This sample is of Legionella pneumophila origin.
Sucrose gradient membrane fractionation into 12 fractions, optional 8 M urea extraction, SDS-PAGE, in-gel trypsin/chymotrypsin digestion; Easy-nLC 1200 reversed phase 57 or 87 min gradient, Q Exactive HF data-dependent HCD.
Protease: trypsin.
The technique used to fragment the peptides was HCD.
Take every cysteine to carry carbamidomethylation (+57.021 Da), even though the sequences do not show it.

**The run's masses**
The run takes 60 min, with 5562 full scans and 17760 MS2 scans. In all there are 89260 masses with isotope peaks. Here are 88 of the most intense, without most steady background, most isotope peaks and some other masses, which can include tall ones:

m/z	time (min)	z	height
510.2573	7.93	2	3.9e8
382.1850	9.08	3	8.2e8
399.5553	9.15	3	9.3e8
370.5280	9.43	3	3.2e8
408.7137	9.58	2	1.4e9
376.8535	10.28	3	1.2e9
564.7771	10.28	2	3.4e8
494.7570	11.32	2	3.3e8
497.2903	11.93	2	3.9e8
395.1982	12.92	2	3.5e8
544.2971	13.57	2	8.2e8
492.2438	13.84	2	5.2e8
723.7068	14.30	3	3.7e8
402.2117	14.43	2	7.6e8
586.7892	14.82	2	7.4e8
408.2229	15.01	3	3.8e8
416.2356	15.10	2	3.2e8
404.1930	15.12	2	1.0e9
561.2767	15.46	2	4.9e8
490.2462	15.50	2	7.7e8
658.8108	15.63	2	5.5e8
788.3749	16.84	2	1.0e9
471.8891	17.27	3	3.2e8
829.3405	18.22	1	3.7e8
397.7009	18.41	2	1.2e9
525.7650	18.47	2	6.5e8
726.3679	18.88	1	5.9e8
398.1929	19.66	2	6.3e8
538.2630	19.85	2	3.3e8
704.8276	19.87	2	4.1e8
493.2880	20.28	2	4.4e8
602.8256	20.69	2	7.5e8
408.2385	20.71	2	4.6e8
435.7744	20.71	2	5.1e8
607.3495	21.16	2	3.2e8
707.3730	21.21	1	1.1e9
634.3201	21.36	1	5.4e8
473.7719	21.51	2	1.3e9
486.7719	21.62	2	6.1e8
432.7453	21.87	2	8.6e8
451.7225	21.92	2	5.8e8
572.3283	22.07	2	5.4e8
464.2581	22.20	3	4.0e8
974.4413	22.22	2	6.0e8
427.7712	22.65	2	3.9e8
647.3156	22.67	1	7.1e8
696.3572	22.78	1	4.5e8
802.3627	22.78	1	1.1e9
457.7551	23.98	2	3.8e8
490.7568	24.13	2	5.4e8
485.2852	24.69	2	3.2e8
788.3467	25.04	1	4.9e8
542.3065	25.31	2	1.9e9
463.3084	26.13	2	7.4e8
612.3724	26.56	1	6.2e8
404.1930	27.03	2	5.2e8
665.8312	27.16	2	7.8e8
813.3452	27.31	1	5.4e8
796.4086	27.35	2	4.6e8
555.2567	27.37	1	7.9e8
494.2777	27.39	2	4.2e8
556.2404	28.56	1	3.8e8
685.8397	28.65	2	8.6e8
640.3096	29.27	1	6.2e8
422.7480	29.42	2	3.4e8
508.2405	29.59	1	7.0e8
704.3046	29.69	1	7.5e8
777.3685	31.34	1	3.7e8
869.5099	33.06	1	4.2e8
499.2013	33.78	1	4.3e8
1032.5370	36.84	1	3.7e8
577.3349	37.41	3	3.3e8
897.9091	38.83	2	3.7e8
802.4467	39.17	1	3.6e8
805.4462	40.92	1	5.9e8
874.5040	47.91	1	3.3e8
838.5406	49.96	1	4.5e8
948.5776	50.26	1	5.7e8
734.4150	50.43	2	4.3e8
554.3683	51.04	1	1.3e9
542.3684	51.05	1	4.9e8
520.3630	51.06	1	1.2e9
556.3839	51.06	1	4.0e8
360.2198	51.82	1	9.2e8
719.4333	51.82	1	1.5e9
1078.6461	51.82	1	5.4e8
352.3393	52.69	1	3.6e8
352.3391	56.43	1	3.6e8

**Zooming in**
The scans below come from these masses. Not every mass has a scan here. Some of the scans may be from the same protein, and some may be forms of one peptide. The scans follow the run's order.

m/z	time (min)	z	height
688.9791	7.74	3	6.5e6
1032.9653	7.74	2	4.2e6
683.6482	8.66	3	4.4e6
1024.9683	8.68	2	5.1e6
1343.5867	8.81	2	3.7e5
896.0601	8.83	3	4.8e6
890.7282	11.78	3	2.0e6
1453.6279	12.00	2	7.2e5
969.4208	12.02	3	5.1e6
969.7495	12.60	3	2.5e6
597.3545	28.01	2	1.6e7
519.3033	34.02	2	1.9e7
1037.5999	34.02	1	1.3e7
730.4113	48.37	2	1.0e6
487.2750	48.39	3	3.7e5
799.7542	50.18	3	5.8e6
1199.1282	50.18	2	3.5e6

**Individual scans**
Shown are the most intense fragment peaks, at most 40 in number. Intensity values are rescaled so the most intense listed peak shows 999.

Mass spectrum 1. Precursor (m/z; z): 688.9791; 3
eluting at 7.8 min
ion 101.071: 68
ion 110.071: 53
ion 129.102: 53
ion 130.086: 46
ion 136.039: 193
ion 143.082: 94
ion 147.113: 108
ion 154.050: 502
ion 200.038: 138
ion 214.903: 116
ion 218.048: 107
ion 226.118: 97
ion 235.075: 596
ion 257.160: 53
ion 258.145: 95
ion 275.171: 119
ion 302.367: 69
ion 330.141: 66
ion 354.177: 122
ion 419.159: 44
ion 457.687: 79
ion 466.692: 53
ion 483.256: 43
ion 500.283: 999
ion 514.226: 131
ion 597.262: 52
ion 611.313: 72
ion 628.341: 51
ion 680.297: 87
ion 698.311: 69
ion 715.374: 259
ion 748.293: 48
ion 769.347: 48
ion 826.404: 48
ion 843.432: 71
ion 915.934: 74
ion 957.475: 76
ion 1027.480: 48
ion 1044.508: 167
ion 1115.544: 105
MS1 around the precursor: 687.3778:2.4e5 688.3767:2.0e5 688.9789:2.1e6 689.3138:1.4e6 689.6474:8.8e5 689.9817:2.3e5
Assignments:
imm. Q	101.071
y1-H2O	129.102
y1-NH3	130.086
y1	147.113
internal QP	226.118
b2	235.075
y2-H2O	257.160
y2-NH3	258.145
y2	275.171
internal SNQ	330.141
internal QPQ	354.177
b4	419.159
y4-NH3	483.256
y4	500.283
internal PSSGGQ	514.226
y5-NH3	611.313
y5	628.341
y6	715.374
b8	748.293
y7-NH3	826.404
y7	843.432
y18++	915.934
y8	957.475
y9-NH3	1027.480
y9	1044.508
y10	1115.544
Putative peptide: SM(+15.99)PSSGGQTTASNQSQPQQK
Estimated confidence: 99%

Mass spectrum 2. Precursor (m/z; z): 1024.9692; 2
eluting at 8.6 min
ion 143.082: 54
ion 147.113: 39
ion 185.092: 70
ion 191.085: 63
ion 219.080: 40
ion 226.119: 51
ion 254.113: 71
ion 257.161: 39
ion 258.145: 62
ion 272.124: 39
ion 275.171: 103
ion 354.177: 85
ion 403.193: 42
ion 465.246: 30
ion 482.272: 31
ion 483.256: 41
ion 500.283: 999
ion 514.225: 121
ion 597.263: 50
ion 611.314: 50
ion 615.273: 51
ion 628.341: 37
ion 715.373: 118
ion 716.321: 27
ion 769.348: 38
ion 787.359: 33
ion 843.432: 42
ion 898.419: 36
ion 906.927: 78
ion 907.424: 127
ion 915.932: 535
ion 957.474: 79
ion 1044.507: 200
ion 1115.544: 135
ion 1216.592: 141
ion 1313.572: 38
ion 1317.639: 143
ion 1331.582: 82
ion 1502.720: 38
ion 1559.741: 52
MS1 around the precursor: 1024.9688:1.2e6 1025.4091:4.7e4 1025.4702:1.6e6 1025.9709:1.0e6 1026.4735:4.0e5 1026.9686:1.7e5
Compared with scan 1, the neutral mass is about 15.99 Da lighter. Shared peaks include scan 1's y4, y5, y6, y7, y8, y9, y10 and y18++. Shifted by that mass: that scan's b2 to 219.080.
Assignments:
y1	147.113
internal PS	185.092
a2	191.085
b2	219.080
internal QP	226.119
internal PSS-H2O	254.113
y2-H2O	257.161
y2-NH3	258.145
internal PSS	272.124
y2	275.171
internal QPQ	354.177
y4-H2O	482.272
y4-NH3	483.256
y4	500.283
internal PSSGGQ	514.225
y5-NH3	611.314
y5	628.341
y6	715.373
y7	843.432
y18-H2O++	906.927
y18-NH3++	907.424
y18++	915.932
y8	957.474
y9	1044.507
y10	1115.544
y11	1216.592
y12	1317.639
y14	1502.720
y15	1559.741
Putative peptide: SMPSSGGQTTASNQSQPQQK
Estimated confidence: 99%

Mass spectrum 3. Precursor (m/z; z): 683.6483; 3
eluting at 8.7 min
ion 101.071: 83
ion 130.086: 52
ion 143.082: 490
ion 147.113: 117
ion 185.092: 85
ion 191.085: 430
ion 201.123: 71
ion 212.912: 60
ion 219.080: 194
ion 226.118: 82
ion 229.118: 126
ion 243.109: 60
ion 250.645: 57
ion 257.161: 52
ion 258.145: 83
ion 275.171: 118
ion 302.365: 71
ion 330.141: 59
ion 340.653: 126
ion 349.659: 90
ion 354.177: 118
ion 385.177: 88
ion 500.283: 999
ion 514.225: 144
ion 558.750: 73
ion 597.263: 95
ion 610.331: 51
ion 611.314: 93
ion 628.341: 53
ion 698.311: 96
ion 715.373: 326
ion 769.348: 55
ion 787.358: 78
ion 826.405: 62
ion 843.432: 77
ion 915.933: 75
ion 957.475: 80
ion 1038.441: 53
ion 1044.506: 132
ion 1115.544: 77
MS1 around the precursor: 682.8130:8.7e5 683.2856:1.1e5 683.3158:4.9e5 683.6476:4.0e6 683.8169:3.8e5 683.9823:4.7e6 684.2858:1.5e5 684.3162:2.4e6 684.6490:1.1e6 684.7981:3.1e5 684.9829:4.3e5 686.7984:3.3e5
The same neutral mass as scan 2, at another charge and at about the same time. Recurring here: scan 2's y4, y5, y6, y7, y8, y9, y10 and y18++.
Assignments:
imm. Q	101.071
y1-NH3	130.086
y1	147.113
internal PS	185.092
a2	191.085
b2	219.080
internal QP	226.118
internal NQ	243.109
y4++	250.645
y2-H2O	257.161
y2-NH3	258.145
y2	275.171
internal SNQ	330.141
internal QPQ	354.177
y4	500.283
internal PSSGGQ	514.225
y5-NH3	611.314
y5	628.341
y6	715.373
y7-NH3	826.405
y7	843.432
y18++	915.933
y8	957.475
y9	1044.506
y10	1115.544
Putative peptide: SMPSSGGQTTASNQSQPQQK
Estimated confidence: 99%

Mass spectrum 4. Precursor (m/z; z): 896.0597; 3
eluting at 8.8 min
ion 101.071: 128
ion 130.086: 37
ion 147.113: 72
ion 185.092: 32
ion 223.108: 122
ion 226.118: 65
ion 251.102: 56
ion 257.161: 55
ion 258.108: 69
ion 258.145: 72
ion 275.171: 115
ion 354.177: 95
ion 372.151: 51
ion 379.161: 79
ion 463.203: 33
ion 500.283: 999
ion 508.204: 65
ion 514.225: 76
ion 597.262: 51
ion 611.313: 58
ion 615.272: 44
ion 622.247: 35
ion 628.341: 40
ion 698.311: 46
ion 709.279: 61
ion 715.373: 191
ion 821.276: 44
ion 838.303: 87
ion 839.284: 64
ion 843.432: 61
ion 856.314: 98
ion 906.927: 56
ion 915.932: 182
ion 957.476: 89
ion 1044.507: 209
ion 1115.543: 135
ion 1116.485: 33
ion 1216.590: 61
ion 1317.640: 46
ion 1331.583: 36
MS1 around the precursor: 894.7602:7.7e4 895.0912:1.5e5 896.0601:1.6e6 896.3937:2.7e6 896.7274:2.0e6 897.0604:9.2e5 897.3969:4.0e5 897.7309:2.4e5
Against scan 1, the neutral mass is about 621.24 Da heavier. The peaks in common include scan 1's y4, y5, y6, y7, y8, y9, y10 and y18++. Shifted by that mass: scan 1's b2 to 856.314 (b7 here).
Assignments:
imm. Q	101.071
y1-NH3	130.086
y1	147.113
internal PS	185.092
a2	223.108
internal QP	226.118
b2	251.102
y2-H2O	257.161
internal QE	258.108
y2-NH3	258.145
y2	275.171
internal QPQ	354.177
internal QEN	372.151
b3	379.161
y4	500.283
b4	508.204
internal PSSGGQ	514.225
y5-NH3	611.313
b5	622.247
y5	628.341
b6	709.279
y6	715.373
b7-H2O	838.303
b7-NH3	839.284
y7	843.432
b7	856.314
y18-H2O++	906.927
y18++	915.932
y8	957.476
y9	1044.507
y10	1115.543
y11	1216.590
y12	1317.640
Putative peptide: SYQENSM(+15.99)PSSGGQTTASNQSQPQQK
Estimated confidence: 99%

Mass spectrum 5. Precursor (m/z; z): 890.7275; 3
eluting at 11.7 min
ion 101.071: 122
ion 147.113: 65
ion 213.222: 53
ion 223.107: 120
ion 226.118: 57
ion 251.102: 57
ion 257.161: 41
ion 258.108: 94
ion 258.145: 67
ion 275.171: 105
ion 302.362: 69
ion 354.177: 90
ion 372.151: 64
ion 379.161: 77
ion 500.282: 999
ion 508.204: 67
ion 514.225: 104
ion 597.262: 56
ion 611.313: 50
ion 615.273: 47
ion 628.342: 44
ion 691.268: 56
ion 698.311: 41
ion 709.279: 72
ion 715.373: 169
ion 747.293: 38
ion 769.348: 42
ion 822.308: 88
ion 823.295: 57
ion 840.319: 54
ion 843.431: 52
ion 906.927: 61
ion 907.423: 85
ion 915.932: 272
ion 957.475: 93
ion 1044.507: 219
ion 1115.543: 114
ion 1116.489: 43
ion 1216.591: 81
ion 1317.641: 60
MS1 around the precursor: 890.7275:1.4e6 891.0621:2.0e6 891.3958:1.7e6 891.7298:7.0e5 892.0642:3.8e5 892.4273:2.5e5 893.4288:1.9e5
Compared with scan 4, this peptide measures about 16.00 Da lighter. The peaks in common include that scan's y6, y7, y8, y9, y10, y11, y12 and y18++. Moved by the same mass: that scan's b7 to 840.319.
Assignments:
imm. Q	101.071
y1	147.113
a2	223.107
internal QP	226.118
b2	251.102
y2-H2O	257.161
internal QE	258.108
y2-NH3	258.145
y2	275.171
internal QPQ	354.177
internal QEN	372.151
b3	379.161
y4	500.282
b4	508.204
internal PSSGGQ	514.225
y5-NH3	611.313
y5	628.342
b6-H2O	691.268
b6	709.279
y6	715.373
b7-H2O	822.308
b7-NH3	823.295
b7	840.319
y7	843.431
y18-H2O++	906.927
y18-NH3++	907.423
y18++	915.932
y8	957.475
y9	1044.507
y10	1115.543
y11	1216.591
y12	1317.641
Putative peptide: SYQENSMPSSGGQTTASNQSQPQQK
Estimated confidence: 99%

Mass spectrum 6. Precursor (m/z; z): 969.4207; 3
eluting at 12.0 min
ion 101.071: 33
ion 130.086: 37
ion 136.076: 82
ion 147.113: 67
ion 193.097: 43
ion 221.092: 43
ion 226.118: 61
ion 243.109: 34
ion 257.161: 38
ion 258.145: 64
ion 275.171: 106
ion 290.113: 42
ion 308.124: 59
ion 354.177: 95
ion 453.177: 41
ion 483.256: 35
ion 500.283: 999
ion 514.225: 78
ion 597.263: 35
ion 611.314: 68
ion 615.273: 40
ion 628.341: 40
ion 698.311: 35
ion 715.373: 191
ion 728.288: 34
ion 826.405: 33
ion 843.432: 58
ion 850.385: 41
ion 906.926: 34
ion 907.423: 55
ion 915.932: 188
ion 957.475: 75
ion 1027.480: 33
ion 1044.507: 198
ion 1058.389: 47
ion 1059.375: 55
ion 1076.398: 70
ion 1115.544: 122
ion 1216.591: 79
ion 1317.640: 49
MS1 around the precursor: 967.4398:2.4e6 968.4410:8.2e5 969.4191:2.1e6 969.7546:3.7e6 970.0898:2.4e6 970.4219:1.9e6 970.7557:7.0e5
Against scan 4, this peptide measures about 220.08 Da heavier. Recurring here: that scan's y6, y7, y8, y9, y10, y11, y12 and y18++. Shifted by that mass: that scan's b4 to 728.288 (b6 here), b7 to 1076.398 (b9 here).
Assignments:
imm. Q	101.071
y1-NH3	130.086
imm. Y	136.076
y1	147.113
a2	193.097
b2	221.092
internal QP	226.118
internal NQ	243.109
y2-H2O	257.161
y2-NH3	258.145
y2	275.171
b3-H2O	290.113
b3	308.124
internal QPQ	354.177
b4-H2O	453.177
y4-NH3	483.256
y4	500.283
internal PSSGGQ	514.225
y5-NH3	611.314
y5	628.341
y6	715.373
b6	728.288
y7-NH3	826.405
y7	843.432
y18-H2O++	906.926
y18-NH3++	907.423
y18++	915.932
y8	957.475
y9-NH3	1027.480
y9	1044.507
b9-H2O	1058.389
b9-NH3	1059.375
b9	1076.398
y10	1115.544
y11	1216.591
y12	1317.640
Putative peptide: GYSYQENSM(+15.99)PSSGGQTTASNQSQPQQK
Estimated confidence: 99%

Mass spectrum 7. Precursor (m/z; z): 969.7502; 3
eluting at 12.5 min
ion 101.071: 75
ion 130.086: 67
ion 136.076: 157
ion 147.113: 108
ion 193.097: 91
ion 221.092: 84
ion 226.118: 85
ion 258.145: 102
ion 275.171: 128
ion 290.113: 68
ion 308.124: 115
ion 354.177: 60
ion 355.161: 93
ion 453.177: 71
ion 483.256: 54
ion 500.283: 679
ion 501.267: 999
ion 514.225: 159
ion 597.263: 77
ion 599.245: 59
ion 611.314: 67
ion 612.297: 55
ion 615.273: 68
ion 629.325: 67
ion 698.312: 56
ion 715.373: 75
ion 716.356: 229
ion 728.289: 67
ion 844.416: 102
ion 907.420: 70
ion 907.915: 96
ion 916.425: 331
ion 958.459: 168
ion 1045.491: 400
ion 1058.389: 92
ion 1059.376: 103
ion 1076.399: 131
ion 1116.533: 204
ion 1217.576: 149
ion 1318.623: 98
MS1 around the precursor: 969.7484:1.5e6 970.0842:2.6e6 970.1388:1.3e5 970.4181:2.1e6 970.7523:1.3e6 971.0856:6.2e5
Against scan 6, this peptide measures about 0.99 Da heavier. The peaks in common include scan 6's b2, b3, b6, b9, y1 and y2. Shifted by that mass: scan 6's y4 to 501.267, y5 to 629.325, y6 to 716.356, y7 to 844.416, y8 to 958.459.
Assignments:
imm. Q	101.071
y1-NH3	130.086
imm. Y	136.076
y1	147.113
a2	193.097
b2	221.092
internal QP	226.118
y2-NH3	258.145
y2	275.171
b3-H2O	290.113
b3	308.124
internal QPQ(+0.98)	355.161
b4-H2O	453.177
y4-H2O	483.256
y4	501.267
internal PSSGGQ	514.225
b5	599.245
y5-NH3	612.297
y5	629.325
y6	716.356
b6	728.289
y7	844.416
y18-H2O++	907.420
y18-NH3++	907.915
y18++	916.425
y8	958.459
y9	1045.491
b9-H2O	1058.389
b9-NH3	1059.376
b9	1076.399
y10	1116.533
y11	1217.576
y12	1318.623
Putative peptide: GYSYQENSM(+15.99)PSSGGQTTASNQSQPQ(+0.98)QK
Estimated confidence: 80%
Not ruled out: GYSYQENSM(+15.99)PSSGGQTTASNQSQ(+0.98)PQQK, probability 15%

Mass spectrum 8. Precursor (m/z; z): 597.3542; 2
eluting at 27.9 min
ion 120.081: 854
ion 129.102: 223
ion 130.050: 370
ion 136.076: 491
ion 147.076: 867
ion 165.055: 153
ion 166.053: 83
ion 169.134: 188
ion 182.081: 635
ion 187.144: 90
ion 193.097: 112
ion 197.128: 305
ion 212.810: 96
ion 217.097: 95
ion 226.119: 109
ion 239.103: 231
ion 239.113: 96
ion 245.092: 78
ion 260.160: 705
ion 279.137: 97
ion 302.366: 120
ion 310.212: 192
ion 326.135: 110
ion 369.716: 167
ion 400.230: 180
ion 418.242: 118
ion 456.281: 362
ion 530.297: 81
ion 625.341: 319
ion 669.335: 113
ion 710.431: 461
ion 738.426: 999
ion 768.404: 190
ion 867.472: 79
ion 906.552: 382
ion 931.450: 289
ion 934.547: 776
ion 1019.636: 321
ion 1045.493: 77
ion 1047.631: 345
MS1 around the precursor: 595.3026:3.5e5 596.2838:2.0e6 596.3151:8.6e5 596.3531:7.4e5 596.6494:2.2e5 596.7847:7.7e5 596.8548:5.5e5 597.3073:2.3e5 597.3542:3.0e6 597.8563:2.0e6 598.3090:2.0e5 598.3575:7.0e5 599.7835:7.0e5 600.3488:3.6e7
Assignments:
y1-NH3	130.050
y1	147.076
internal PV-CO	169.134
internal PV	197.128
internal PQ	226.119
y2	260.160
internal LPV	310.212
b7++	369.716
b4	400.230
b8++	418.242
y4	456.281
b6	625.341
a7	710.431
b7	738.426
a9	906.552
b9	934.547
a10	1019.636
b10	1047.631
Putative peptide: RTAAPQLPVIQ
Estimated confidence: 99%

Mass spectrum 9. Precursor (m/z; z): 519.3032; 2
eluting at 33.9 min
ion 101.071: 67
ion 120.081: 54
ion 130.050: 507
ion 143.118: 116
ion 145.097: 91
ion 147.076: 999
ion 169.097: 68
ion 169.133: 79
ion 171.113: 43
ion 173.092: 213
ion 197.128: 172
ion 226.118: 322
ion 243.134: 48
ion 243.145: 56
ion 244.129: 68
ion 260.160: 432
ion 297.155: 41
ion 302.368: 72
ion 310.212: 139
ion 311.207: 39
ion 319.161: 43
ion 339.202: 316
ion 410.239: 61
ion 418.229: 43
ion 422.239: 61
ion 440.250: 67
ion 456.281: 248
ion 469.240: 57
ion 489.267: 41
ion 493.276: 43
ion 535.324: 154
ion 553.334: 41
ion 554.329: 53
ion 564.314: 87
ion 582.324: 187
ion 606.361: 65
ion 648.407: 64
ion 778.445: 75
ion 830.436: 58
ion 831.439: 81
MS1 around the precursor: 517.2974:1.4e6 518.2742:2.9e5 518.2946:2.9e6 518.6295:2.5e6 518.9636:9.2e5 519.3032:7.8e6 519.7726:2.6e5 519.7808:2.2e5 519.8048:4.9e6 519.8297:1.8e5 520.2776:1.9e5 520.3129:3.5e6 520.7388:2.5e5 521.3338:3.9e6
Relative to scan 8, the neutral mass is about 156.10 Da lighter. Shared peaks include that scan's y1, y2 and y4. Shifted by that mass: scan 8's b4 to 244.129 (b3 here), b6 to 469.240 (b5 here), b7 to 582.324 (b6 here), b9 to 778.445 (b8 here).
Assignments:
imm. Q	101.071
y1-NH3	130.050
a2	145.097
y1	147.076
internal AP	169.097
internal PV-CO	169.133
b2	173.092
internal PV	197.128
b3-H2O	226.118
y2-NH3	243.134
b3	244.129
y2	260.160
internal APQ	297.155
internal LPV	310.212
internal PQL	339.202
internal APQL	410.239
y4	456.281
b5	469.240
internal PQLPV	535.324
a6	554.329
b6-H2O	564.314
b6	582.324
internal PQLPVI	648.407
b8	778.445
Putative peptide: TAAPQLPVIQ
Estimated confidence: 99%

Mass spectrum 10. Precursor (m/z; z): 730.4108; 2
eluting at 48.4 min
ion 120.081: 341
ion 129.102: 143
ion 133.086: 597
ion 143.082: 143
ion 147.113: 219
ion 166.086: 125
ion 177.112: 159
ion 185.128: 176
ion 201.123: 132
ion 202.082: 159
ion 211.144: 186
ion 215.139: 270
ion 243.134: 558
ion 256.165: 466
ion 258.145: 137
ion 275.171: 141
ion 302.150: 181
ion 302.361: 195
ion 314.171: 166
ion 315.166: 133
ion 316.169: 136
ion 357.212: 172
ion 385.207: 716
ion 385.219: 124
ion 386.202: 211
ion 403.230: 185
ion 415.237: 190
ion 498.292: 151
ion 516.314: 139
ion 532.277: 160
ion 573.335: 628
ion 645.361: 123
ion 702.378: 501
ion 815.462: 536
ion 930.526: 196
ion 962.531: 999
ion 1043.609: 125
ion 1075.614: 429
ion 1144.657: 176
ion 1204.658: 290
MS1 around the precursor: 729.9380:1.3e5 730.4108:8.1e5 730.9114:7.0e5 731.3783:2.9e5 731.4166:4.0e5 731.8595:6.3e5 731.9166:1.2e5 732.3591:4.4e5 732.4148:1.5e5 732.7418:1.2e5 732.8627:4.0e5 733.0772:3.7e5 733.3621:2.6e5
Assignments:
imm. F	120.081
y1-H2O	129.102
b2	143.082
y1	147.113
internal AI	185.128
internal IE-CO	215.139
internal IE	243.134
b3	256.165
y2-NH3	258.145
y2	275.171
internal AIE	314.171
a4	357.212
b4	385.207
y3-H2O	385.219
y3-NH3	386.202
y3	403.230
b5	498.292
y4	516.314
y5	573.335
b6	645.361
y6	702.378
y7	815.462
y8	962.531
y9	1075.614
y10	1204.658
Putative peptide: AAIEIFLEGLQQK
Estimated confidence: 90%
Not ruled out: AAIELFLEGLQQK, probability 10%

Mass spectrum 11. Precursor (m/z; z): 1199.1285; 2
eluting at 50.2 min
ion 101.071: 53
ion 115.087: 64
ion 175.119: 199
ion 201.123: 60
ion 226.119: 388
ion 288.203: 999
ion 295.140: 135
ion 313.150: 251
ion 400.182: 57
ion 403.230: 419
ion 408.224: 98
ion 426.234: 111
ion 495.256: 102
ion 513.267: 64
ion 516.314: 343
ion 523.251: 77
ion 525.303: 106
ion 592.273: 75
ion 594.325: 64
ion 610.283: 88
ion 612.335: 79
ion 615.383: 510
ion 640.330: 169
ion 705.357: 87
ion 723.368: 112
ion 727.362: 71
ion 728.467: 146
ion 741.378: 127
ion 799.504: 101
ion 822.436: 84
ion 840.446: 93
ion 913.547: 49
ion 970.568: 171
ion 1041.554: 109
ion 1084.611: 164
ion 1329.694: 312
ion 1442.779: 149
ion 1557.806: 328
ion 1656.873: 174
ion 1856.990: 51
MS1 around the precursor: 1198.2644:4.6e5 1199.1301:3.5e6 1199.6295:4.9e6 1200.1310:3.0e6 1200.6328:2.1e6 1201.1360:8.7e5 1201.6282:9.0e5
Assignments:
imm. Q	101.071
y1	175.119
a2	201.123
internal PQ	226.119
y2	288.203
internal SPQ-H2O	295.140
internal SPQ	313.150
internal SPQS	400.182
y3	403.230
internal PQSL	426.234
y4	516.314
b5-H2O	523.251
internal PQSLV	525.303
b6-H2O	610.283
y5	615.383
internal PQSLVD	640.330
b7-H2O	723.368
y6	728.467
b7	741.378
y7	799.504
b8-H2O	822.436
b8	840.446
y8	913.547
y9	970.568
y19++	1041.554
y10	1084.611
y12	1329.694
y13	1442.779
y14	1557.806
y15	1656.873
y17	1856.990
Putative peptide: EVSPQSLVDLMNNGNAIVIDIR
Estimated confidence: 99%

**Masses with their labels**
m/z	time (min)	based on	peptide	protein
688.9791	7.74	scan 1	SM(+15.99)PSSGGQTTASNQSQPQQK	Lipoprotein (A0AAN5PF07)
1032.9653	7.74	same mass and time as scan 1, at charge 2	SM(+15.99)PSSGGQTTASNQSQPQQK	Lipoprotein (A0AAN5PF07)
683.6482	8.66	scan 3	SMPSSGGQTTASNQSQPQQK	Lipoprotein (A0AAN5PF07)
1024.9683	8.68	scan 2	SMPSSGGQTTASNQSQPQQK	Lipoprotein (A0AAN5PF07)
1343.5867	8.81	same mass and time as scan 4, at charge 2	SYQENSM(+15.99)PSSGGQTTASNQSQPQQK	Lipoprotein (A0AAN5PF07)
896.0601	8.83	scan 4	SYQENSM(+15.99)PSSGGQTTASNQSQPQQK	Lipoprotein (A0AAN5PF07)
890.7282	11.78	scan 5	SYQENSMPSSGGQTTASNQSQPQQK	Lipoprotein (A0AAN5PF07)
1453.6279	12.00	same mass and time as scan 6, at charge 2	GYSYQENSM(+15.99)PSSGGQTTASNQSQPQQK	Lipoprotein (A0AAN5PF07)
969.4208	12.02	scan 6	GYSYQENSM(+15.99)PSSGGQTTASNQSQPQQK	Lipoprotein (A0AAN5PF07)
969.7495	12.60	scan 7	GYSYQENSM(+15.99)PSSGGQTTASNQSQPQ(+0.98)QK (site uncertain)	Lipoprotein (A0AAN5PF07)
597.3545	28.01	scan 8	RTAAPQLPVIQ	Lipoprotein (A0AAN5PF07)
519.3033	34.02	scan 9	TAAPQLPVIQ	Lipoprotein (A0AAN5PF07)
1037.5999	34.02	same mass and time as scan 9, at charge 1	TAAPQLPVIQ	Lipoprotein (A0AAN5PF07)
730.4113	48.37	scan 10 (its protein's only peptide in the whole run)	AAIEIFLEGLQQK	SDR family NAD(P)-dependent oxidoreductase (A0AAN5T8V9) (rests on one peptide)
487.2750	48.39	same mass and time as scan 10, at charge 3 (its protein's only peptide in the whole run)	AAIEIFLEGLQQK	SDR family NAD(P)-dependent oxidoreductase (A0AAN5T8V9) (rests on one peptide)
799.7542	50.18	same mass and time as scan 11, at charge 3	EVSPQSLVDLMNNGNAIVIDIR	pspE
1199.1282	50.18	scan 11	EVSPQSLVDLMNNGNAIVIDIR	pspE

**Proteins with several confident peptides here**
- Scans 1, 2, 3, 4, 5, 6, 7, 8 and 9: 5 peptides of Lipoprotein (JBJ86_03495, A0AAN5PF07). These scans cover residues 35-61 and 78-88 of its 88 residues.